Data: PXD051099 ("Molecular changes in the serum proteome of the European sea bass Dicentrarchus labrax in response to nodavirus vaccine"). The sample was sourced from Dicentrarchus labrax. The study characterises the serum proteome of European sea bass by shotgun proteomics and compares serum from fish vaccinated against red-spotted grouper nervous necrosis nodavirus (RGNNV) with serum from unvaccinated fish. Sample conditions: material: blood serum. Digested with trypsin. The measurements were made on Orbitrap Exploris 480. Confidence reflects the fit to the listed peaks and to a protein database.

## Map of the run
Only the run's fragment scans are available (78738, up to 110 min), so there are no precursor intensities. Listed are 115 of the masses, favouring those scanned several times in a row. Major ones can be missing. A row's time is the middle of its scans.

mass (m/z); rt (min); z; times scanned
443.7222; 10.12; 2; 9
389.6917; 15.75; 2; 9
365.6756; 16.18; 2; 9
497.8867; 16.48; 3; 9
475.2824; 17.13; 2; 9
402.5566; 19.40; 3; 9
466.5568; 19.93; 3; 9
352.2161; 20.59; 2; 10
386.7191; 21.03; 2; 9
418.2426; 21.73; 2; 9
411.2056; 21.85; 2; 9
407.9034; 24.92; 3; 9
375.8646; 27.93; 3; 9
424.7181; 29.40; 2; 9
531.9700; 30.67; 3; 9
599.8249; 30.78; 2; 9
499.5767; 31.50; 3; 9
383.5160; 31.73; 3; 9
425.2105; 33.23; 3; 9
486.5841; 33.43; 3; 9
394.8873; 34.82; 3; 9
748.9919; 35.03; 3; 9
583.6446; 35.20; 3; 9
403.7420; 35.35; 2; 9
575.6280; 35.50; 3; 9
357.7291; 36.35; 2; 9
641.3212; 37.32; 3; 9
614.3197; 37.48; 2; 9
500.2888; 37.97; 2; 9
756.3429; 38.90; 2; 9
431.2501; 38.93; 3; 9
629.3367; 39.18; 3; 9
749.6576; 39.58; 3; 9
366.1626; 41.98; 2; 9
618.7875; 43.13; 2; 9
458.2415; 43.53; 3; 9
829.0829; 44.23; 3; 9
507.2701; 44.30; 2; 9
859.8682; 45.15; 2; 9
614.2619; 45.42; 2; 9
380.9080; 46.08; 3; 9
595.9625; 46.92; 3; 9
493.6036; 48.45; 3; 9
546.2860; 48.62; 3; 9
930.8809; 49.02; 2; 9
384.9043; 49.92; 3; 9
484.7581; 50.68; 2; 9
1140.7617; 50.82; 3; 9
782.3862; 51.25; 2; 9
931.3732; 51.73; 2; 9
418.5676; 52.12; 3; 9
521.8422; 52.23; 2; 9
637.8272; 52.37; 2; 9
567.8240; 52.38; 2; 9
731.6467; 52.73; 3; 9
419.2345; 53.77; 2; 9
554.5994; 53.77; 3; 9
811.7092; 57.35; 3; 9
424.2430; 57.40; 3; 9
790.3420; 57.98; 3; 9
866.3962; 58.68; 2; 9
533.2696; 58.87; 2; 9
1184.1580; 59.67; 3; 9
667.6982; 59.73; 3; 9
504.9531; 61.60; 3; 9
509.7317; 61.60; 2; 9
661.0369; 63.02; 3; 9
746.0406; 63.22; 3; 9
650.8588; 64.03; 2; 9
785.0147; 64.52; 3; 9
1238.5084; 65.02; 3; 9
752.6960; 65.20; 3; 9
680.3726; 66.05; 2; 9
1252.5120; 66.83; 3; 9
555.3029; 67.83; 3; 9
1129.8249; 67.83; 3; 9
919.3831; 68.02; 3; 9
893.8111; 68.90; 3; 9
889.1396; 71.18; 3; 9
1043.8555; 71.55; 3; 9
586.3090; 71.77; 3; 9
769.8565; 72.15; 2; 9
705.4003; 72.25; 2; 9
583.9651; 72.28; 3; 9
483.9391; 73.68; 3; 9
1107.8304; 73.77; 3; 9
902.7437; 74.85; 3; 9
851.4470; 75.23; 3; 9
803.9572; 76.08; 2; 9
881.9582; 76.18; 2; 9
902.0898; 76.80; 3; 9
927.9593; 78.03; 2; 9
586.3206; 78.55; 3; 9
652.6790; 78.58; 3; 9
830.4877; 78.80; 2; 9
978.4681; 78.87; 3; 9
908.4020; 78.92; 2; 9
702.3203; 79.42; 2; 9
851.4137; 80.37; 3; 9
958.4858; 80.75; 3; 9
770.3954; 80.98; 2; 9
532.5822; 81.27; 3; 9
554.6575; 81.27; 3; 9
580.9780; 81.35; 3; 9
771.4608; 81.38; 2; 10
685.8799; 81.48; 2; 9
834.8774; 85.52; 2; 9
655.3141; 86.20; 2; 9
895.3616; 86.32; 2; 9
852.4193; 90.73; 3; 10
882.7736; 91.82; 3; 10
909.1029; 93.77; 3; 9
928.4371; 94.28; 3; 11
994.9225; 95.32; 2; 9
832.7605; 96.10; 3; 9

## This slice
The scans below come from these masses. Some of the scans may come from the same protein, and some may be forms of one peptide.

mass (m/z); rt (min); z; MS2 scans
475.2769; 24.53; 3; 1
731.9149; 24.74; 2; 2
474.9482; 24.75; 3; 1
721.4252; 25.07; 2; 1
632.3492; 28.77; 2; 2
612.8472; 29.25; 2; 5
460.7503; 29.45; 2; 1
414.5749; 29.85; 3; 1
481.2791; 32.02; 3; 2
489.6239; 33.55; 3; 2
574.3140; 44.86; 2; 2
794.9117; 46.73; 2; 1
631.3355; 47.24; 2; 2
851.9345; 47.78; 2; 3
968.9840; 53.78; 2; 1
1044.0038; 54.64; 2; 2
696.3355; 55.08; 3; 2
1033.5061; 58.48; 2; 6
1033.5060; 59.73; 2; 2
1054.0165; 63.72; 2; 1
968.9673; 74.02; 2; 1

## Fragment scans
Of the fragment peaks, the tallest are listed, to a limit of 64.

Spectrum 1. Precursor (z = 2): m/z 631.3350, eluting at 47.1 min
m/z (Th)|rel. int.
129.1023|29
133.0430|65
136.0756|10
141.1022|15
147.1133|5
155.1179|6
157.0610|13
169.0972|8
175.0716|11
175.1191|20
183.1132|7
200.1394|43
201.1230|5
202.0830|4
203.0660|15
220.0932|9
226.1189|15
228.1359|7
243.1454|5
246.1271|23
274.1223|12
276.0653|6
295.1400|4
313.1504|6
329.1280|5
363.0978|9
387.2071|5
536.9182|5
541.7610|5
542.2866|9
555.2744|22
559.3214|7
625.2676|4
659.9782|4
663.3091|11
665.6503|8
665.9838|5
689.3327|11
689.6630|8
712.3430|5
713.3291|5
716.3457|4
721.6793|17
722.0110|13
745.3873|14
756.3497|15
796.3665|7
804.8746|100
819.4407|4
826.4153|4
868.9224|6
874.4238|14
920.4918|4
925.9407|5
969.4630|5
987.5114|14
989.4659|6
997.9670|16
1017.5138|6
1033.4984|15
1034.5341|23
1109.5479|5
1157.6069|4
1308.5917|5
Peaks accounted for: y1 +K = 147.1133; y7 = 819.4407; y8 +T = 920.4918; y9 +N = 1034.5341; b2 +NI = 228.1359; y1-H2O = 129.1023; y9-NH3 = 1017.5138; a2 = 200.1394
Match: NINTDEITTLK - 0.80

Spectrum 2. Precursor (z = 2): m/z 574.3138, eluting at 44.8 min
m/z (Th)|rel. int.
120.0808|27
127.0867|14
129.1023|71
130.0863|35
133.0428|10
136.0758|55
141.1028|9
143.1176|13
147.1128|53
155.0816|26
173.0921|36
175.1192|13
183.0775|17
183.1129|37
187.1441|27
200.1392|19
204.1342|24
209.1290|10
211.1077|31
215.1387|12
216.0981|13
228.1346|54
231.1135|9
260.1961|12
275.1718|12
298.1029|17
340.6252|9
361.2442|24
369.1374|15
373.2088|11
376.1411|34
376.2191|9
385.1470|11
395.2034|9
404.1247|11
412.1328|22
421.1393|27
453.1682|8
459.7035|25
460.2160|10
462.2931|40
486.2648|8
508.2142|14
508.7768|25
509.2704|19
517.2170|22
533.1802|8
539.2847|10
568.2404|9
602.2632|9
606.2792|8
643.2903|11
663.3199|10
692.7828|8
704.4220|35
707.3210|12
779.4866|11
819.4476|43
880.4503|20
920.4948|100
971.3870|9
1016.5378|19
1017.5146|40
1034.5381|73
Peaks accounted for: y1 +K = 147.1128; y2 +L = 260.1961; y3 +T = 361.2442; y4 +T = 462.2931; y6 +EI = 704.4220; y7 +D = 819.4476; y8 +T = 920.4948; y9 +N = 1034.5381; b2 +IN = 228.1346; y1-H2O = 129.1023; y1-NH3 = 130.0863; y9-NH3 = 1017.5146; b2-NH3 = 211.1077; a2 = 200.1392; internal IT-CO = 187.1441; internal IT = 215.1387; internal NT = 216.0981
Match: INTDEITTLK - 0.99

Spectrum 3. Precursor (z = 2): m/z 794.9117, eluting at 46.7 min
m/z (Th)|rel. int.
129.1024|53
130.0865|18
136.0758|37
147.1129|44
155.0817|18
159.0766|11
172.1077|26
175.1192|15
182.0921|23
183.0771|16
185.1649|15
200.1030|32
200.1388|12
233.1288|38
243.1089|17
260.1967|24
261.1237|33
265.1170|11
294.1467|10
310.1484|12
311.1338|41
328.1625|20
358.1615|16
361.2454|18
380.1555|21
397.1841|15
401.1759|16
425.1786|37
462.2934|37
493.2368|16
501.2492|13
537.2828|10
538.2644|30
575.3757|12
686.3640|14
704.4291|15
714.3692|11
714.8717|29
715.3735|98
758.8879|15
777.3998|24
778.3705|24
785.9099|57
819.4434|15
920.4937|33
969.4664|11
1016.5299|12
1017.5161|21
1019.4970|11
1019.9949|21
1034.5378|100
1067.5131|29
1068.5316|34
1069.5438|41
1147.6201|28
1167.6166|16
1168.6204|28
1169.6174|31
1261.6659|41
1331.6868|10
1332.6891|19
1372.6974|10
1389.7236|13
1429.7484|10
Relative to scan 2, the neutral mass is about 441.20 Da heavier. Recurring here: scan 2's y1, y2, y3, y4, y7, y8 and y9.
Peaks accounted for: y1 +K = 147.1129; y2 +L = 260.1967; y3 +T = 361.2454; y4 +T = 462.2934; y5 +I = 575.3757; y7 +DE = 819.4434; y8 +T = 920.4937; y9 +N = 1034.5378; y10 +I = 1147.6201; y11 +N = 1261.6659; y12 +Q = 1389.7236; b2 +QA = 200.1030; b3 +Q = 328.1625; y1-H2O = 129.1024; y1-NH3 = 130.0865; y9-H2O = 1016.5299; y9-NH3 = 1017.5161; y12-NH3 = 1372.6974; y12-H2O^2 = 686.3640; b2-H2O = 182.0921; b2-NH3 = 183.0771; b3-H2O = 310.1484; b3-NH3 = 311.1338; b4-NH3 = 425.1786; b5-H2O = 537.2828; b5-NH3 = 538.2644; a2 = 172.1077; parent-H2O^2 = 785.9099; internal QN = 243.1089; internal DEI = 358.1615
Match: QAQNINTDEITTLK - 0.99

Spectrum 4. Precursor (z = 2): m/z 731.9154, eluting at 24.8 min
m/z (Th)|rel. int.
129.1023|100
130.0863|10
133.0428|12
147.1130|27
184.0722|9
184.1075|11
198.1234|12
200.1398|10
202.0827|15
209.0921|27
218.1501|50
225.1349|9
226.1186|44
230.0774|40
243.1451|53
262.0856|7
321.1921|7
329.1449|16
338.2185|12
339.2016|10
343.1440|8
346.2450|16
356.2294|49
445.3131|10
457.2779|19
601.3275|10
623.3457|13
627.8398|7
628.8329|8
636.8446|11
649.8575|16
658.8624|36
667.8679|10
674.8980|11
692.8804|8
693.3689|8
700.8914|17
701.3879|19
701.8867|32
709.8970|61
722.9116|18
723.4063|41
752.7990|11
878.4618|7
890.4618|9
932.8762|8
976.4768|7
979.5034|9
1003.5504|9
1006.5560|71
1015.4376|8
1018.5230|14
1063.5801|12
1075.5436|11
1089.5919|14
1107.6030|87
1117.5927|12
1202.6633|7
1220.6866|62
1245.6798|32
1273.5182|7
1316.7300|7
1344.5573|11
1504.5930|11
Peaks accounted for: y1 +K = 147.1130; y2 +A = 218.1501; y3 +K = 346.2450; y4 +V = 445.3131; y9 = 1006.5560; y10 +T = 1107.6030; y11 +I = 1220.6866; y12^2 +K = 674.8980; b2 +NK = 243.1451; b3 +I = 356.2294; b4 +T = 457.2779; b9 = 1018.5230; b10 +V = 1117.5927; b11 +K = 1245.6798; b11^2 = 623.3457; b12 +A = 1316.7300; b12^2 = 658.8624; y1-H2O = 129.1023; y1-NH3 = 130.0863; y2-H2O = 200.1398; y10-H2O = 1089.5919; b2-H2O = 225.1349; b2-NH3 = 226.1186; b3-H2O = 338.2185; b3-NH3 = 339.2016; b12-H2O^2 = 649.8575; parent-H2O^2 = 722.9116; parent-NH3^2 = 723.4063
Match: NKITPLAEEVKAK with a sodium ion in place of a proton (+21.982 Da); the site is not settled - 0.90

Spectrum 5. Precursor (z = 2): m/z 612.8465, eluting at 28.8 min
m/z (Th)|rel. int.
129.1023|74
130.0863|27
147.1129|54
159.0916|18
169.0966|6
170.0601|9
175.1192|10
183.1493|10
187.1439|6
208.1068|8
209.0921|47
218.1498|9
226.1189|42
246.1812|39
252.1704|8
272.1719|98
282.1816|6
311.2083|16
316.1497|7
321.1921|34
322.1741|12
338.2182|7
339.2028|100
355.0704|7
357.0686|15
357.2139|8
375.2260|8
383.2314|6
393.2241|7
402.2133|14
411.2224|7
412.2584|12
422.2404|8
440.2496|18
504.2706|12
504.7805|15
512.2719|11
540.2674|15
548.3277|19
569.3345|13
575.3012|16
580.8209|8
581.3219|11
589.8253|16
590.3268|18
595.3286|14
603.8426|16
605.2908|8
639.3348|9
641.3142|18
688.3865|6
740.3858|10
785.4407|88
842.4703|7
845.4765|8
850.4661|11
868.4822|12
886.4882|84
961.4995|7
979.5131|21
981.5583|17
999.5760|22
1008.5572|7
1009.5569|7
Peaks accounted for: y1 +K = 147.1129; y2 +V = 246.1812; y3 +E = 375.2260; y4 +E = 504.2706; y5 +A = 575.3012; y6 +L = 688.3865; y7 +P = 785.4407; y7^2 = 393.2241; y8 +T = 886.4882; y9 +I = 999.5760; b2 +N[-17.0265]K = 226.1189; b3 +I = 339.2028; b4 +T = 440.2496; b8 = 850.4661; b9 +E = 979.5131; y1-H2O = 129.1023; y1-NH3 = 130.0863; y3-H2O = 357.2139; y8-H2O = 868.4822; y9-H2O = 981.5583; b2-H2O = 208.1068; b2-NH3 = 209.0921; b3-H2O = 321.1921; b3-NH3 = 322.1741; b4-H2O = 422.2404; b9-H2O = 961.4995; a3 = 311.2083; a4 = 412.2584; parent-H2O^2 = 603.8426; internal PLA = 282.1816; internal TPLA = 383.2314; internal PLAE = 411.2224; internal PLAEE = 540.2674; internal PLAEEV = 639.3348
Match: N[-17.0265]KITPLAEEVK - 0.75

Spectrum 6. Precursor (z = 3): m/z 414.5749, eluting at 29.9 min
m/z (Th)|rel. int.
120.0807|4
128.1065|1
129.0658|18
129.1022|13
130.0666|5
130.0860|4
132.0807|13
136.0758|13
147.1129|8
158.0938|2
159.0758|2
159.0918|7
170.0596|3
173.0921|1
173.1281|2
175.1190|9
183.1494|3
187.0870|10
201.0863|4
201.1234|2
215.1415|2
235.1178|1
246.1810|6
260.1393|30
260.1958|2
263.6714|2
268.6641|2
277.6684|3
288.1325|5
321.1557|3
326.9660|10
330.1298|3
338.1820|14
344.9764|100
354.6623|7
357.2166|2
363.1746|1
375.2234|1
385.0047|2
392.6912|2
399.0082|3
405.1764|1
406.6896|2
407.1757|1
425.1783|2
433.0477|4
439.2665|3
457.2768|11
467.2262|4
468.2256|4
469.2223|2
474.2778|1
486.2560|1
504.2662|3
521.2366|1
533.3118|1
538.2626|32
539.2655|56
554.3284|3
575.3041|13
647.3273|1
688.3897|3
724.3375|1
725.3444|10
Peaks accounted for: y1 +K = 147.1129; y2 +V = 246.1810; y3 +E = 375.2234; y4 +E = 504.2662; y5 +A = 575.3041; y6 +L = 688.3897; b4 = 457.2768; b5 +P = 554.3284; b5^2 = 277.6684; y1-H2O = 129.1022; y1-NH3 = 130.0860; y3-H2O = 357.2166; y4-H2O = 486.2560; b4-H2O = 439.2665; b5-H2O^2 = 268.6641
Match: NKITPLAEEVK - 0.90

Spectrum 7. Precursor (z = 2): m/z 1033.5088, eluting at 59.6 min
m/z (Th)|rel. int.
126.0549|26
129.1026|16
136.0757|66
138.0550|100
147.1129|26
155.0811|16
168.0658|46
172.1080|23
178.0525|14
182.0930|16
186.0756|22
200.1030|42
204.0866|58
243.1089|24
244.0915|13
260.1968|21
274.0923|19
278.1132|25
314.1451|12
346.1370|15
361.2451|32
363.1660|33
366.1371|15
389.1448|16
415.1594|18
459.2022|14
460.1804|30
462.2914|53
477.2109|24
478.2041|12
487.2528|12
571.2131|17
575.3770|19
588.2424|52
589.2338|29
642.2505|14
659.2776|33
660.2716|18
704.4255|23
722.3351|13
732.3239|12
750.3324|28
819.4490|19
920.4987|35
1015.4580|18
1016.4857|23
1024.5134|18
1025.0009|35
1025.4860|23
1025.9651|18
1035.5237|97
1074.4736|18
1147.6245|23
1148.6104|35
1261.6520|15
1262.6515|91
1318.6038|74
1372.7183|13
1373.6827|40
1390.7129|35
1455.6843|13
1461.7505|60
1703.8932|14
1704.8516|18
Relative to scan 3, the neutral mass is about 477.19 Da heavier. Recurring here: scan 3's b2, y1, y2, y3, y4, y5, y7 and y8.
Peaks accounted for: y1 +K = 147.1129; y2 +L = 260.1968; y3 +T = 361.2451; y4 +T = 462.2914; y5 +I = 575.3770; y6 +E = 704.4255; y7 +D = 819.4490; y8 +T = 920.4987; y9 +N[+0.9840] = 1035.5237; y10 +I = 1148.6104; y11 +N = 1262.6515; y12 +Q = 1390.7129; y13 +A = 1461.7505; b2 +QA = 200.1030; b3 +Y = 363.1660; b4 +N = 477.2109; y1-H2O = 129.1026; y12-NH3 = 1373.6827; b2-H2O = 182.0930; b3-NH3 = 346.1370; b4-H2O = 459.2022; b4-NH3 = 460.1804; b5-NH3 = 588.2424; b6-NH3 = 659.2776; a2 = 172.1080; parent-H2O^2 = 1024.5134; parent-NH3^2 = 1025.0009; internal NQ = 243.1089; internal YN = 278.1132; internal NQA = 314.1451; immonium Y = 136.0757
Match: QAYNQAQNIN[+0.9840]TDEITTLK - 0.95

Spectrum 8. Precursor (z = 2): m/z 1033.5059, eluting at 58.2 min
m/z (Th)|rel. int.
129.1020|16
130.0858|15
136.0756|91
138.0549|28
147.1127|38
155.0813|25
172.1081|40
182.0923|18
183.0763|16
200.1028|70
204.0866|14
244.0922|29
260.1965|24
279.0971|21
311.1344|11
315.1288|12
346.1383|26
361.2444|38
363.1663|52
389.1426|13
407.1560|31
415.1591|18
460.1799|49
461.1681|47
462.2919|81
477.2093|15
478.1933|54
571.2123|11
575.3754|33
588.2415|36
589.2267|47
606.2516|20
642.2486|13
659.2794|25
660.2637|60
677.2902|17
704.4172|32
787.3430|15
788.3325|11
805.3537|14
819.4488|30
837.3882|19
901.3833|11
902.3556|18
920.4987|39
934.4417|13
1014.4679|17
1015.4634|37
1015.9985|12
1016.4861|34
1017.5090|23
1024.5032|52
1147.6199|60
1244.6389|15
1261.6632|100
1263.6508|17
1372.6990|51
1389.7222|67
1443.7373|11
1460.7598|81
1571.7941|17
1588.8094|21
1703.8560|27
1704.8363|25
Same precursor as scan 7. A modification may sit on another residue here, which would move the fragments between the two sites. Shared peaks include that scan's y1, y2, y3, y4, y5, y6, y7 and y8.
Peaks accounted for: y1 +K = 147.1127; y2 +L = 260.1965; y3 +T = 361.2444; y4 +T = 462.2919; y5 +I = 575.3754; y6 +E = 704.4172; y7 +D = 819.4488; y8 +T = 920.4987; y10 +IN = 1147.6199; y11 +N = 1261.6632; y12 +Q = 1389.7222; y13 +A = 1460.7598; y14 +Q = 1588.8094; y15 +N[+0.9840] = 1703.8560; b2 +QA = 200.1028; b3 +Y = 363.1663; b4 +N[+0.9840] = 478.1933; b5 +Q = 606.2516; b6 +A = 677.2902; b7 +Q = 805.3537; y1-H2O = 129.1020; y1-NH3 = 130.0858; y9-NH3 = 1017.5090; y11-NH3 = 1244.6389; y12-NH3 = 1372.6990; y13-NH3 = 1443.7373; y14-NH3 = 1571.7941; b2-H2O = 182.0923; b2-NH3 = 183.0763; b3-NH3 = 346.1383; b4-H2O = 460.1799; b4-NH3 = 461.1681; b5-H2O = 588.2415; b5-NH3 = 589.2267; b6-H2O = 659.2794; b6-NH3 = 660.2637; b7-H2O = 787.3430; b8-H2O = 901.3833; b8-NH3 = 902.3556; b9-H2O = 1014.4679; a2 = 172.1081; parent-H2O^2 = 1024.5032; internal N[+0.9840]Q = 244.0922; internal YN[+0.9840] = 279.0971; internal N[+0.9840]QA = 315.1288; internal YN[+0.9840]Q = 407.1560; immonium Y = 136.0756
Match: QAYN[+0.9840]QAQNINTDEITTLK - 0.98

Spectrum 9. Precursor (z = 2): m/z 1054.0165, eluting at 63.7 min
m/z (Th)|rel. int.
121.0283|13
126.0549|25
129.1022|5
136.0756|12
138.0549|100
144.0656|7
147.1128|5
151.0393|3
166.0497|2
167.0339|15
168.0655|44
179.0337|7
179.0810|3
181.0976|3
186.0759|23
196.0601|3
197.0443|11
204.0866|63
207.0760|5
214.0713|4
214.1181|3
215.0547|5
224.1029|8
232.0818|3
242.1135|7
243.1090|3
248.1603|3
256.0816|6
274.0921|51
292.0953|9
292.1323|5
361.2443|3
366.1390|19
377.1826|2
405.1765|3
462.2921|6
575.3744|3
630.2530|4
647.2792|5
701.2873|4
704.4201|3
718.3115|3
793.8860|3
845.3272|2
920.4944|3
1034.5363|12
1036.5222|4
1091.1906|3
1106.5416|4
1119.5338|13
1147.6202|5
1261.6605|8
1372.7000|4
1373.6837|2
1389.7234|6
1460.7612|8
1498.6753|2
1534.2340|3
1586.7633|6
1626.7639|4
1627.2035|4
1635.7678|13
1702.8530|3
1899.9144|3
Relative to scan 7, this peptide measures about 41.02 Da heavier. The peaks in common include scan 7's y1, y3, y4, y5, y6 and y8.
Peaks accounted for: y1 +K = 147.1128; y3 +TL = 361.2443; y4 +T = 462.2921; y5 +I = 575.3744; y6 +E = 704.4201; y8 +TD = 920.4944; y9 +N = 1034.5363; y10 +I = 1147.6202; y11 +N = 1261.6605; y12 +Q = 1389.7234; y13 +A = 1460.7612; y15 +NQ = 1702.8530; b2 +[+42.0106]-QA = 242.1135; b3 +Y = 405.1765; b5 +NQ = 647.2792; b6 +A = 718.3115; y1-H2O = 129.1022; y12-NH3 = 1372.7000; b2-H2O = 224.1029; b5-NH3 = 630.2530; b6-NH3 = 701.2873; a2 = 214.1181; a3 = 377.1826; immonium Y = 136.0756
Match: [+42.0106]-QAYNQAQNINTDEITTLK - 0.85

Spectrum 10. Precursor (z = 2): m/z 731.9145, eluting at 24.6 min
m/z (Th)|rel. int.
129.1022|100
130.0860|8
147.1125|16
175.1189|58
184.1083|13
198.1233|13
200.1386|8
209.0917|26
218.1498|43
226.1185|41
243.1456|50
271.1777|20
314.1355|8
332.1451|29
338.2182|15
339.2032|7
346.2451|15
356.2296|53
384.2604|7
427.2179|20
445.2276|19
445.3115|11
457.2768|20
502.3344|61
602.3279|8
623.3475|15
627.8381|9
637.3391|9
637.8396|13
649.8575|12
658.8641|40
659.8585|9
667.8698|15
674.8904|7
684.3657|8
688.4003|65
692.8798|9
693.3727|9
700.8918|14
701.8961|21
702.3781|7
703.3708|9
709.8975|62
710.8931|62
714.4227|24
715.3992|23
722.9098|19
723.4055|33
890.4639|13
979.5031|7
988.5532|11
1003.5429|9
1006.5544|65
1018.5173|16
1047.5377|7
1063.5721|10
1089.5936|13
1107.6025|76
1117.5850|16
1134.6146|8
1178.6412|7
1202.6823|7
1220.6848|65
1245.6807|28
The same precursor as scan 4 and at about the same time. Recurring here: that scan's y1, y2, y3, y4, y9, y10, y11 and y12^2.
Peaks accounted for: y1 +K = 147.1125; y2 +A = 218.1498; y3 +K = 346.2451; y4 +V = 445.3115; y9 = 1006.5544; y10 +T = 1107.6025; y11 +I = 1220.6848; y12^2 +K = 674.8904; b2 +NK = 243.1456; b3 +I = 356.2296; b4 +T = 457.2768; b9 = 1018.5173; b10 +V = 1117.5850; b11 +K = 1245.6807; b11^2 = 623.3475; b12^2 +A = 658.8641; y1-H2O = 129.1022; y1-NH3 = 130.0860; y2-H2O = 200.1386; y10-H2O = 1089.5936; y11-H2O = 1202.6823; y11-NH3^2 = 602.3279; b2-NH3 = 226.1185; b3-H2O = 338.2182; b3-NH3 = 339.2032; b12-H2O^2 = 649.8575; parent-H2O^2 = 722.9098; parent-NH3^2 = 723.4055
Match: NKITPLAEEVKAK with a sodium ion in place of a proton (+21.982 Da) (unlocalised) - 0.90

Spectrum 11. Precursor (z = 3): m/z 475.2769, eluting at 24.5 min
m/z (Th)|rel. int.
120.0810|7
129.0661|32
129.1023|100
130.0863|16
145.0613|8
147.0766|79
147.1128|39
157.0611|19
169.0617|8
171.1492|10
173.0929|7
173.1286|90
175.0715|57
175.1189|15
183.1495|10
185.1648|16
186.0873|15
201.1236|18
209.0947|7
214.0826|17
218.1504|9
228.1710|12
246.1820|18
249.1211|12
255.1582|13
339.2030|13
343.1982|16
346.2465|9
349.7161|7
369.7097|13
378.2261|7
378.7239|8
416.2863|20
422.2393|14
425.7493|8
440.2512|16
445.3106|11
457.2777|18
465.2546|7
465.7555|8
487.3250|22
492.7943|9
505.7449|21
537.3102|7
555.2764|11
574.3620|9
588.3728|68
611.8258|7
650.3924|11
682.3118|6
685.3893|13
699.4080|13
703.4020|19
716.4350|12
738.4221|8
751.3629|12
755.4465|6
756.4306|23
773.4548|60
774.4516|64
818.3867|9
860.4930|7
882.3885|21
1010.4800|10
Against scan 10, this peptide measures about 39.01 Da lighter. The peaks in common include that scan's y1, y2, y3 and y4.
Peaks accounted for: y1 +K = 147.1128; y2 +A = 218.1504; y3 +K = 346.2465; y4 +V = 445.3106; y5 +E = 574.3620; y6 +E = 703.4020; y9^2 +PLA = 492.7943; b3 +N[-17.0265]KI = 339.2030; b4 +T = 440.2512; b5 +P = 537.3102; b6 +L = 650.3924; y1-H2O = 129.1023; y1-NH3 = 130.0863; y2-NH3 = 201.1236; y6-H2O = 685.3893; y6-H2O^2 = 343.1982; y7-H2O = 756.4306; b2-NH3 = 209.0947; b4-H2O = 422.2393
Match: N[-17.0265]KITPLAEEVKAK - 0.75

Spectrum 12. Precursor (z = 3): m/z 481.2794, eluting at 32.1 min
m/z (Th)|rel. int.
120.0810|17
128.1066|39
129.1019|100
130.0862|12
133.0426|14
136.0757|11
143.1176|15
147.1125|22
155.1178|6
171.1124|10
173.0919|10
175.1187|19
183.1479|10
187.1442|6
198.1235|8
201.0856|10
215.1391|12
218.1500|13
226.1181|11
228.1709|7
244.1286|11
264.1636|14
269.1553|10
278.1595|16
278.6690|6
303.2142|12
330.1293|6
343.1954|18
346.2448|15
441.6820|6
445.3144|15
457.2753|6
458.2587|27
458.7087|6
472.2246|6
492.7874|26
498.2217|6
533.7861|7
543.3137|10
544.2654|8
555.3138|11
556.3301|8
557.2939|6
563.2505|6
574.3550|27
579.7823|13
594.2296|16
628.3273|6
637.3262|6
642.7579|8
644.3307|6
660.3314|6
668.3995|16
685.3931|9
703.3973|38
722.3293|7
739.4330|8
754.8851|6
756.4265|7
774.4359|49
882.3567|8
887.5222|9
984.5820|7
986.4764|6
Relative to scan 10, this peptide measures about 21.00 Da lighter. Recurring here: that scan's y1, y2, y3 and y4.
Peaks accounted for: y1 +K = 147.1125; y2 +A = 218.1500; y3 +K = 346.2448; y4 +V = 445.3144; y5 +E = 574.3550; y6 +E = 703.3973; y7 +A = 774.4359; y8 +L = 887.5222; y9 +P = 984.5820; y9^2 = 492.7874; y10^2 +T = 543.3137; b2 +N[+0.9840]K = 244.1286; b4 +IT = 458.2587; b5 +P = 555.3138; b5^2 = 278.1595; b6 +L = 668.3995; b7 +A = 739.4330; y1-H2O = 129.1019; y1-NH3 = 130.0862; y6-H2O = 685.3931; y6-H2O^2 = 343.1954; y7-H2O = 756.4265; b2-H2O = 226.1181; b5-H2O^2 = 269.1553; internal AE-CO = 173.0919; internal IT-CO = 187.1442; internal AE = 201.0856; internal IT = 215.1391; internal VK = 228.1709; internal AEE = 330.1293
Match: N[+0.9840]KITPLAEEVKAK - 0.99

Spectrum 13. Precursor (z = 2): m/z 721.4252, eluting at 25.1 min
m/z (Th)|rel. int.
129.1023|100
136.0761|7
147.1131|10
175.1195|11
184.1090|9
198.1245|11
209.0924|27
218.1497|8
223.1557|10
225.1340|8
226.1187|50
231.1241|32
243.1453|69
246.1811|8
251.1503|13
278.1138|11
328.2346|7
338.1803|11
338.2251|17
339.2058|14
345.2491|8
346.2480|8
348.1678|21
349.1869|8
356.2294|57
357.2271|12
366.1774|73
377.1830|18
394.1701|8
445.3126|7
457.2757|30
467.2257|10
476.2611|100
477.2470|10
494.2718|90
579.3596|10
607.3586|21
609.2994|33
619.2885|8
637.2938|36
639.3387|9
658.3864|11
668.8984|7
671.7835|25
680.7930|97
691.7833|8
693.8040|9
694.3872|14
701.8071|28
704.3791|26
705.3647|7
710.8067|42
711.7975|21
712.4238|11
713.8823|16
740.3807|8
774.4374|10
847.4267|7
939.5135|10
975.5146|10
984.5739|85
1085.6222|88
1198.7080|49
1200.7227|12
Peaks accounted for: y1 +K = 147.1131; y2 +A = 218.1497; y3 +K = 346.2480; y4 +V = 445.3126; y7 +AEE = 774.4374; y9 +PL = 984.5739; y10 +T = 1085.6222; y11 +I = 1198.7080; b2 +NK = 243.1453; b3 +I = 356.2294; b4 +T = 457.2757; y1-H2O = 129.1023; b2-H2O = 225.1340; b2-NH3 = 226.1187; b3-NH3 = 339.2058; a3 = 328.2346; internal PLAEEV = 639.3387
Match: NKITPLAEEVKAK with an M+1 precursor - 0.99

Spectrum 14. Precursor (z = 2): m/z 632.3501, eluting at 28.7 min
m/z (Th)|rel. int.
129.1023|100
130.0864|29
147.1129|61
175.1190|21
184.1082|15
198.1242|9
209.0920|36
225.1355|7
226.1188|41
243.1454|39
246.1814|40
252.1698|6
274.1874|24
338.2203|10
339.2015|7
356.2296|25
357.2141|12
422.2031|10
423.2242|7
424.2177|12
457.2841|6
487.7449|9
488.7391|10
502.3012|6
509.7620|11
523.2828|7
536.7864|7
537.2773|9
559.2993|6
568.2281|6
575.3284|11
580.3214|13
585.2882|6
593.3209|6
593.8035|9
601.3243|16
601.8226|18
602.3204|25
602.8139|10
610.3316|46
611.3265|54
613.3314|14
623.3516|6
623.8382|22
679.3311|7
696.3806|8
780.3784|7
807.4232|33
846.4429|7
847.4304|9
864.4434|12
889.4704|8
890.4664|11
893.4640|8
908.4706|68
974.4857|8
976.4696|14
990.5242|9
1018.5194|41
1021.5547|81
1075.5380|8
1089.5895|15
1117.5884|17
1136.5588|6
Compared with scan 10, this peptide measures about 199.13 Da lighter. Recurring here: scan 10's b2, b3, b9, b10 and y1. Shifted by that mass, divided by the ion's charge: scan 10's b12^2 to 559.2993 (b10^2 here), y4 to 246.1814 (y2 here), y9 to 807.4232 (y7 here), y10 to 908.4706 (y8 here), y11 to 1021.5547 (y9 here).
Peaks accounted for: y1 +K = 147.1129; y2 +V = 246.1814; y7 = 807.4232; y8 +T = 908.4706; y9 +I = 1021.5547; y10^2 +K = 575.3284; b2 +NK = 243.1454; b3 +I = 356.2296; b8 = 889.4704; b9 +E = 1018.5194; b9^2 = 509.7620; b10 +V = 1117.5884; b10^2 = 559.2993; y1-H2O = 129.1023; y1-NH3 = 130.0864; y3-H2O = 357.2141; y8-H2O = 890.4664; b2-H2O = 225.1355; b2-NH3 = 226.1188; b3-H2O = 338.2203; b3-NH3 = 339.2015; a9 = 990.5242; a10 = 1089.5895; parent-NH3^2 = 623.8382
Match: NKITPLAEEVK, carrying a sodium ion in place of a proton (+21.982 Da) at an undetermined site - 0.90

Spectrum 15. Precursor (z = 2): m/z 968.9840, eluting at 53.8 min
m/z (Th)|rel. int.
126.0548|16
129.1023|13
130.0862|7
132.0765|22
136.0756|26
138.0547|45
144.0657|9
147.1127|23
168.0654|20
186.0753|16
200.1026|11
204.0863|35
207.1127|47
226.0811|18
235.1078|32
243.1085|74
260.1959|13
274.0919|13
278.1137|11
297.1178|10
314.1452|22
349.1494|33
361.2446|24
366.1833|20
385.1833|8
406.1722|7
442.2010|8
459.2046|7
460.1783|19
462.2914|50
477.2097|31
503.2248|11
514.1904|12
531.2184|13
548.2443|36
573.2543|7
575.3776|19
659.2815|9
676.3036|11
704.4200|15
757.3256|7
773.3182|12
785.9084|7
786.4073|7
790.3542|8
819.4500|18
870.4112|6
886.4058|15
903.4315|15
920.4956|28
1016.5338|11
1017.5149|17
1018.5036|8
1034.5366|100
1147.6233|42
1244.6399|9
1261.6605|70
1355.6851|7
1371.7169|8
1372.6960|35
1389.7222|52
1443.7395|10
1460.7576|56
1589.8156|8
Against scan 3, this peptide measures about 348.14 Da heavier. Recurring here: that scan's y4, y5, y7, y8, y9, y10, y11 and y12. Shifted by that mass: scan 3's b2 to 548.2443 (b5 here), b3 to 676.3036 (b6 here).
Peaks accounted for: y1 +K = 147.1127; y2 +L = 260.1959; y3 +T = 361.2446; y4 +T = 462.2914; y5 +I = 575.3776; y6 +E = 704.4200; y7 +D = 819.4500; y8 +T = 920.4956; y9 +N = 1034.5366; y10 +I = 1147.6233; y11 +N = 1261.6605; y12 +Q = 1389.7222; y13 +A = 1460.7576; b2 +AY = 235.1078; b3 +N = 349.1494; b4 +Q = 477.2097; b5 +A = 548.2443; b6 +Q = 676.3036; b7 +N = 790.3542; b8 +I = 903.4315; y1-H2O = 129.1023; y1-NH3 = 130.0862; y9-H2O = 1016.5338; y9-NH3 = 1017.5149; y11-NH3 = 1244.6399; y12-H2O = 1371.7169; y12-NH3 = 1372.6960; y13-NH3 = 1443.7395; y14-H2O^2 = 785.9084; y14-NH3^2 = 786.4073; b4-H2O = 459.2046; b4-NH3 = 460.1783; b5-NH3 = 531.2184; b6-NH3 = 659.2815; b7-NH3 = 773.3182; b8-NH3 = 886.4058; a2 = 207.1127; internal QA = 200.1026; internal NQ = 243.1085; internal YN = 278.1137; internal NQA = 314.1452; internal YNQ = 406.1722; internal NQAQ = 442.2010; immonium Y = 136.0756
Match: AYNQAQNINTDEITTLK - 0.99

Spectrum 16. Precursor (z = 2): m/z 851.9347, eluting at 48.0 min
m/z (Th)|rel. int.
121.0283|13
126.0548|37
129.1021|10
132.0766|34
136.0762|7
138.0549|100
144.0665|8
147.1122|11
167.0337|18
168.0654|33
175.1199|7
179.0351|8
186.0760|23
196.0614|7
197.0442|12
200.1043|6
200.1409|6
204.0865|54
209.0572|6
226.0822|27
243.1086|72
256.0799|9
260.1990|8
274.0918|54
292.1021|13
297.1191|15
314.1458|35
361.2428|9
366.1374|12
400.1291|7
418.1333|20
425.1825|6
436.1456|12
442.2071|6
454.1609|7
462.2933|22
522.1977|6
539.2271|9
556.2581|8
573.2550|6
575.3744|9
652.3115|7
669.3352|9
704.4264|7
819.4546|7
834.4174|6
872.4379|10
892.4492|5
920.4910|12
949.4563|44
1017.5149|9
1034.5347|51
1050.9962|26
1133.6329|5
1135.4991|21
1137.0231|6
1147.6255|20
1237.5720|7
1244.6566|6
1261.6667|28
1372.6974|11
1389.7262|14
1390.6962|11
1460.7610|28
Relative to scan 3, the neutral mass is about 114.05 Da heavier. Recurring here: that scan's y4, y5, y7, y8, y9, y10, y11 and y12. Shifted by that mass: that scan's b2 to 314.1458 (b3 here), b3 to 442.2071 (b4 here).
Peaks accounted for: y1 +K = 147.1122; y2 +L = 260.1990; y3 +T = 361.2428; y4 +T = 462.2933; y5 +I = 575.3744; y6 +E = 704.4264; y7 +D = 819.4546; y8 +T = 920.4910; y9 +N = 1034.5347; y10 +I = 1147.6255; y11 +N = 1261.6667; y12 +Q = 1389.7262; y13 +A = 1460.7610; b2 +NQ = 243.1086; b3 +A = 314.1458; b4 +Q = 442.2071; b5 +N = 556.2581; b6 +I = 669.3352; y1-H2O = 129.1021; y9-NH3 = 1017.5149; y11-NH3 = 1244.6566; y12-NH3 = 1372.6974; b2-NH3 = 226.0822; b3-NH3 = 297.1191; b4-NH3 = 425.1825; b5-NH3 = 539.2271; b6-NH3 = 652.3115
Match: NQAQNINTDEITTLK - 0.99

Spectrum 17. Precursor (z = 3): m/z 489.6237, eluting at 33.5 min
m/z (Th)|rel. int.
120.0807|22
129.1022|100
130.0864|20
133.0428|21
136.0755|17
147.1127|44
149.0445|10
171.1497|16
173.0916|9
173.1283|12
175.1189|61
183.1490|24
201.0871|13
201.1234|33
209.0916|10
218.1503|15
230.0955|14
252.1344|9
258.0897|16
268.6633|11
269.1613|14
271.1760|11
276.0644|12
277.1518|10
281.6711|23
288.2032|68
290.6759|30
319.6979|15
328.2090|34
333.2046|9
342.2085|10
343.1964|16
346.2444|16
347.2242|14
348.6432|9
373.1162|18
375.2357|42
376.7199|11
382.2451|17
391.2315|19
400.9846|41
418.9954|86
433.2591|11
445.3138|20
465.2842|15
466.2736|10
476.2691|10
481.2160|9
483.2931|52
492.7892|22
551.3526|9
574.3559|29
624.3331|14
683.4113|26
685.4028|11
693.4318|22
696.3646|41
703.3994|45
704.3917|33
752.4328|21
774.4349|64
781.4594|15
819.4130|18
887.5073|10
Compared with scan 4, this peptide measures about 4.03 Da heavier. The peaks in common include scan 4's y1, y2, y3 and y4.
Peaks accounted for: y1 +K = 147.1127; y2 +A = 218.1503; y3 +K = 346.2444; y4 +V = 445.3138; y5 +E = 574.3559; y6 +E = 703.3994; y7 +A = 774.4349; y9^2 +PL = 492.7892; b2 +[+26.0157]-NK = 269.1613; b3 +I = 382.2451; b4 +T = 483.2931; b5^2 +P = 290.6759; b6 +L = 693.4318; y1-H2O = 129.1022; y1-NH3 = 130.0864; y2-NH3 = 201.1234; y6-H2O^2 = 343.1964; b2-NH3 = 252.1344; b4-H2O = 465.2842; b5-H2O^2 = 281.6711
Match: [+26.0157]-NKITPLAEEVKAK - 0.85

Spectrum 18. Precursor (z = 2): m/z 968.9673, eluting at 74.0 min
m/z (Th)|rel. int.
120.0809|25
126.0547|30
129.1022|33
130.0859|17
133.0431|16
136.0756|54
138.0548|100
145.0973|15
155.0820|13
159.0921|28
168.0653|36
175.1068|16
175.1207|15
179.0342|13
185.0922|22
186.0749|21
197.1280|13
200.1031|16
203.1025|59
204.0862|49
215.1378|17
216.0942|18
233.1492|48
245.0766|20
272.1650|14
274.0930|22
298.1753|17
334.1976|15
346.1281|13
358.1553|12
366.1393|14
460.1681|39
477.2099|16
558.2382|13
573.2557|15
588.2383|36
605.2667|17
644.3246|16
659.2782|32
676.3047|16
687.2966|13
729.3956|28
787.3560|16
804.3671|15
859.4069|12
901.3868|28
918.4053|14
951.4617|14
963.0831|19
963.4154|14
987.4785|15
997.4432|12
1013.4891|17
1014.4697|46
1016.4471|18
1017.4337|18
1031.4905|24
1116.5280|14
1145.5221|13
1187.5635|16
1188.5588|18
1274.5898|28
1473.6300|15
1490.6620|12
Peaks accounted for: y2 +TL = 233.1492; y3 +T = 334.1976; b2 +QA = 200.1031; b4 +YN = 477.2099; b5 +Q = 605.2667; b6 +A = 676.3047; b7 +Q = 804.3671; b8 +N = 918.4053; b9 +I = 1031.4905; b13 = 1490.6620; y2-H2O = 215.1378; b5-NH3 = 588.2383; b6-NH3 = 659.2782; b8-NH3 = 901.3868; b9-H2O = 1013.4891; b9-NH3 = 1014.4697; b13-NH3 = 1473.6300; internal NTDE = 460.1681; immonium Y = 136.0756
Match: QAYNQAQNINTDEITTL - 0.99

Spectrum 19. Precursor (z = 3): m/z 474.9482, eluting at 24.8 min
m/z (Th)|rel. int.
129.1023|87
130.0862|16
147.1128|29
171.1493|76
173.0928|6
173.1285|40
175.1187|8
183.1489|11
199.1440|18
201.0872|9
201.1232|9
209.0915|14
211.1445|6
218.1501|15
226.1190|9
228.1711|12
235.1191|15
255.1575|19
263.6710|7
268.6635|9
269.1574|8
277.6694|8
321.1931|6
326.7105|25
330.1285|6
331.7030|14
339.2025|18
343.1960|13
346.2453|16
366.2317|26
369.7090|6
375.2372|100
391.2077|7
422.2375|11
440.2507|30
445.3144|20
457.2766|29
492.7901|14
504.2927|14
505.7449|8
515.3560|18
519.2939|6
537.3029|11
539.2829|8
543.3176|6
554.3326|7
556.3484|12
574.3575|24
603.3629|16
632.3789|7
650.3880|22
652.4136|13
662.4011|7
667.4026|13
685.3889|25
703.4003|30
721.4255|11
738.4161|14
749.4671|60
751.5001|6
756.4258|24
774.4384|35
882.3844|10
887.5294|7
Peaks accounted for: nothing assigned
Match: unknown

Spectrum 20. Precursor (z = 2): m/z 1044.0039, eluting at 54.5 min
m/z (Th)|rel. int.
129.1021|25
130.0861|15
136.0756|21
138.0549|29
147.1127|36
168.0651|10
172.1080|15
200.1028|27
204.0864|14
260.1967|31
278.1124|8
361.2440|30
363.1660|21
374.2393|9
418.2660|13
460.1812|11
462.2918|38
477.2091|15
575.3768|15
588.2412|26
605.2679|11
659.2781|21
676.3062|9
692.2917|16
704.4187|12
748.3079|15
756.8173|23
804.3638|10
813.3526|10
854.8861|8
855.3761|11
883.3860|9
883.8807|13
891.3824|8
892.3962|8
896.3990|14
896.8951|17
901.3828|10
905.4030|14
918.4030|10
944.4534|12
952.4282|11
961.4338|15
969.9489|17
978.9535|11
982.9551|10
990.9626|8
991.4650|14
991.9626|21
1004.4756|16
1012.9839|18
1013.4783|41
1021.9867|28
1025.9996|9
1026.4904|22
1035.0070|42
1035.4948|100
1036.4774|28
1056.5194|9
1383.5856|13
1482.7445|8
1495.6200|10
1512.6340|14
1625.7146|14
Relative to scan 9, this peptide measures about 20.03 Da lighter. Recurring here: scan 9's y1, y3, y4, y5 and y6.
Peaks accounted for: y1 +K = 147.1127; y2 +L = 260.1967; y3 +T = 361.2440; y4 +T = 462.2918; y5 +I = 575.3768; y6 +E = 704.4187; y9 +NTD[+21.9819] = 1056.5194; y13 = 1482.7445; y16^2 +YNQ = 944.4534; b2 +QA = 200.1028; b3 +Y = 363.1660; b4 +N = 477.2091; b5 +Q = 605.2679; b6 +A = 676.3062; b7 +Q = 804.3638; b8 +N = 918.4030; b12 = 1383.5856; b13 +E = 1512.6340; b14 +I = 1625.7146; y1-H2O = 129.1021; y1-NH3 = 130.0861; b4-NH3 = 460.1812; b5-NH3 = 588.2412; b6-NH3 = 659.2781; b8-NH3 = 901.3828; b9-H2O = 1013.4783; a2 = 172.1080; parent-H2O^2 = 1035.0070; parent-NH3^2 = 1035.4948; internal YN = 278.1124; immonium Y = 136.0756
Match: QAYNQAQNINTDEITTLK, carrying a sodium ion in place of a proton (+21.982 Da) at an undetermined site - 0.90

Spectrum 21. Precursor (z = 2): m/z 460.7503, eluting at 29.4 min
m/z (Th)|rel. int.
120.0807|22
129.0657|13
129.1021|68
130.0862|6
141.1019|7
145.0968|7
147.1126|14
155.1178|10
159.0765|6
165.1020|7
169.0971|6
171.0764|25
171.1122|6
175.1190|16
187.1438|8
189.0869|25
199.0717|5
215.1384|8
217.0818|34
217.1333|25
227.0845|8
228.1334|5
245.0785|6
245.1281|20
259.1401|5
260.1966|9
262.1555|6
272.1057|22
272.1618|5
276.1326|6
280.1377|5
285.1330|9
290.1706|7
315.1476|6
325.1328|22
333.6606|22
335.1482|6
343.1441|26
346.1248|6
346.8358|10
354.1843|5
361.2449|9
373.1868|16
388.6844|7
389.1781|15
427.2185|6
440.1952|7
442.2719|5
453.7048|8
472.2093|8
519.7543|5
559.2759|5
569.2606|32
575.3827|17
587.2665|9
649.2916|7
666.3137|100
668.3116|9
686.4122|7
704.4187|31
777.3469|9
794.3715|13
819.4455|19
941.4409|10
Against scan 2, the neutral mass is about 227.13 Da lighter. Shared peaks include scan 2's y1, y2, y3, y6 and y7.
Peaks accounted for: y1 +K = 147.1126; y2 +L = 260.1966; y3 +T = 361.2449; y6 +EIT = 704.4187; y7 +D = 819.4455; b2 +TD = 217.0818; b3 +E = 346.1248; y1-H2O = 129.1021; y1-NH3 = 130.0862; y6-H2O = 686.4122; b2-H2O = 199.0717; a2 = 189.0869
Match: TDEITTLK - 0.99

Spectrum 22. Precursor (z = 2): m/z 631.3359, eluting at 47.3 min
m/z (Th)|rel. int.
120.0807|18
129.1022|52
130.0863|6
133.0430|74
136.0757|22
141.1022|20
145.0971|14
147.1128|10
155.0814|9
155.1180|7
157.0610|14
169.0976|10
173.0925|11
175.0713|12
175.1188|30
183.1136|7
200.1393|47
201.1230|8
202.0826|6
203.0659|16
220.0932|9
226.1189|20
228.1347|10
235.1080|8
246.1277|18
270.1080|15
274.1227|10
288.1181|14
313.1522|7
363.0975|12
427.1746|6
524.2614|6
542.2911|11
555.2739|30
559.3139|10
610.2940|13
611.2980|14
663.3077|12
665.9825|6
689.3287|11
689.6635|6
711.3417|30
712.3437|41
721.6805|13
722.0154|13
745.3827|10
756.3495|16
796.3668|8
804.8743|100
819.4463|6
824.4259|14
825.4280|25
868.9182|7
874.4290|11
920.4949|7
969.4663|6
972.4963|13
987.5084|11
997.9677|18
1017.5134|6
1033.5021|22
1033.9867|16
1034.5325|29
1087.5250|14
Against scan 2, this peptide measures about 114.04 Da heavier. Recurring here: scan 2's y1, y7, y8 and y9.
Peaks accounted for: y1 +K = 147.1128; y7 = 819.4463; y8 +T = 920.4949; y9 +N = 1034.5325; b2 +NI = 228.1347; y1-H2O = 129.1022; y1-NH3 = 130.0863; y9-NH3 = 1017.5134; a2 = 200.1393
Match: NINTDEITTLK - 0.80

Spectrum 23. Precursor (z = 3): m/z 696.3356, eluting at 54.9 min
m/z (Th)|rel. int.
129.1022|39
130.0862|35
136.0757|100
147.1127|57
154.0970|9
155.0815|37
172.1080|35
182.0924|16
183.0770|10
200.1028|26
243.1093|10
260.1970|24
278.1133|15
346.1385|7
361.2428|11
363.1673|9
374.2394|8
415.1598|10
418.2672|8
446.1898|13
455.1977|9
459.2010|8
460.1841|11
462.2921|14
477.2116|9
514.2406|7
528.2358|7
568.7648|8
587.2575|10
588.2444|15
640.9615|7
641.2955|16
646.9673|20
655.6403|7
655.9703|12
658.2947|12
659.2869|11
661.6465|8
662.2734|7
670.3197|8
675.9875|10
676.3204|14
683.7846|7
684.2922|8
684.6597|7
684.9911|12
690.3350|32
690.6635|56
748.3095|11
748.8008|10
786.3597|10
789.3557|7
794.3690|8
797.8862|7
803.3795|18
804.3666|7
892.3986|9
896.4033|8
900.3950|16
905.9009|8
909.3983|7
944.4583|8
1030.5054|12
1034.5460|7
Peaks accounted for: y1 +K = 147.1127; y2 +L = 260.1970; y3 +T = 361.2428; y4 +T = 462.2921; y16^2 = 944.4583; b2 +QA = 200.1028; b3 +Y = 363.1673; b4 +N = 477.2116; b7 +QAQ = 804.3666; y1-H2O = 129.1022; y1-NH3 = 130.0862; b2-H2O = 182.0924; b2-NH3 = 183.0770; b3-NH3 = 346.1385; b4-H2O = 459.2010; b4-NH3 = 460.1841; b5-H2O = 587.2575; b5-NH3 = 588.2444; b6-H2O = 658.2947; b7-H2O = 786.3597; b8-H2O = 900.3950; a2 = 172.1080; parent-H2O^3 = 690.3350; parent-NH3^3 = 690.6635; internal NQ = 243.1093; internal YN = 278.1133; immonium Y = 136.0757
Match: QAYNQAQNINTDEITTLK with a sodium ion in place of a proton (+21.982 Da); the site is not settled - 0.40

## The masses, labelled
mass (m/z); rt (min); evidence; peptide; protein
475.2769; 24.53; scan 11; N[-17.0265]KITPLAEEVKAK (uncertain); Apolipoprotein A-I (A0A8P4GDQ8), if the peptide is right
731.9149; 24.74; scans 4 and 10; NKITPLAEEVKAK with a sodium ion in place of a proton (+21.982 Da) (unlocalised); Apolipoprotein A-I (A0A8P4GDQ8)
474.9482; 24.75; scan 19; unassigned; -
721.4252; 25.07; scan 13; NKITPLAEEVKAK with an M+1 precursor; Apolipoprotein A-I (A0A8P4GDQ8)
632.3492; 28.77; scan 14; NKITPLAEEVK + a sodium ion in place of a proton (+21.982 Da) (site open); Apolipoprotein A-I (A0A8P4GDQ8)
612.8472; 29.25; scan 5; N[-17.0265]KITPLAEEVK (uncertain); Apolipoprotein A-I (A0A8P4GDQ8), if the peptide is right
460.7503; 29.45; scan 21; TDEITTLK; Apolipoprotein A-I (A0A8P4GDQ8)
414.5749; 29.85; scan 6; NKITPLAEEVK; Apolipoprotein A-I (A0A8P4GDQ8)
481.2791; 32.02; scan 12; N[+0.9840]KITPLAEEVKAK; Apolipoprotein A-I (A0A8P4GDQ8)
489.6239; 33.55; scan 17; [+26.0157]-NKITPLAEEVKAK; Apolipoprotein A-I (A0A8P4GDQ8)
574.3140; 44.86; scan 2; INTDEITTLK; Apolipoprotein A-I (A0A8P4GDQ8)
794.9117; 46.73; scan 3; QAQNINTDEITTLK; Apolipoprotein A-I (A0A8P4GDQ8)
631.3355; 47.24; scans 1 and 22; NINTDEITTLK (uncertain); Apolipoprotein A-I (A0A8P4GDQ8), if the peptide is right
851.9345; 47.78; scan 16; NQAQNINTDEITTLK; Apolipoprotein A-I (A0A8P4GDQ8)
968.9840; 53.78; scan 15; AYNQAQNINTDEITTLK; Apolipoprotein A-I (A0A8P4GDQ8)
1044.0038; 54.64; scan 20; QAYNQAQNINTDEITTLK with a sodium ion in place of a proton (+21.982 Da) (unlocalised); Apolipoprotein A-I (A0A8P4GDQ8)
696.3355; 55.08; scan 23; QAYNQAQNINTDEITTLK and a sodium ion in place of a proton (+21.982 Da), position not fixed by the fragments (only a guess); Apolipoprotein A-I (A0A8P4GDQ8), if the peptide is right
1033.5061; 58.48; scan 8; QAYN[+0.9840]QAQNINTDEITTLK; Apolipoprotein A-I (A0A8P4GDQ8)
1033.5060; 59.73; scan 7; QAYNQAQNIN[+0.9840]TDEITTLK; Apolipoprotein A-I (A0A8P4GDQ8)
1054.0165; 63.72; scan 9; [+42.0106]-QAYNQAQNINTDEITTLK; Apolipoprotein A-I (A0A8P4GDQ8)
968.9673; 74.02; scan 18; QAYNQAQNINTDEITTL; Apolipoprotein A-I (A0A8P4GDQ8)

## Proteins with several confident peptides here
- Scans 2, 3, 4, 6, 7, 8, 9, 10, 12, 13, 14, 15, 16, 17, 18, 20 and 21: 9 peptides of Apolipoprotein A-I (LOC127362115, A0A8P4GDQ8). These scans cover residues 218-248 of its 263 residues. Scans 1, 5, 11, 22 and 23 may belong here too.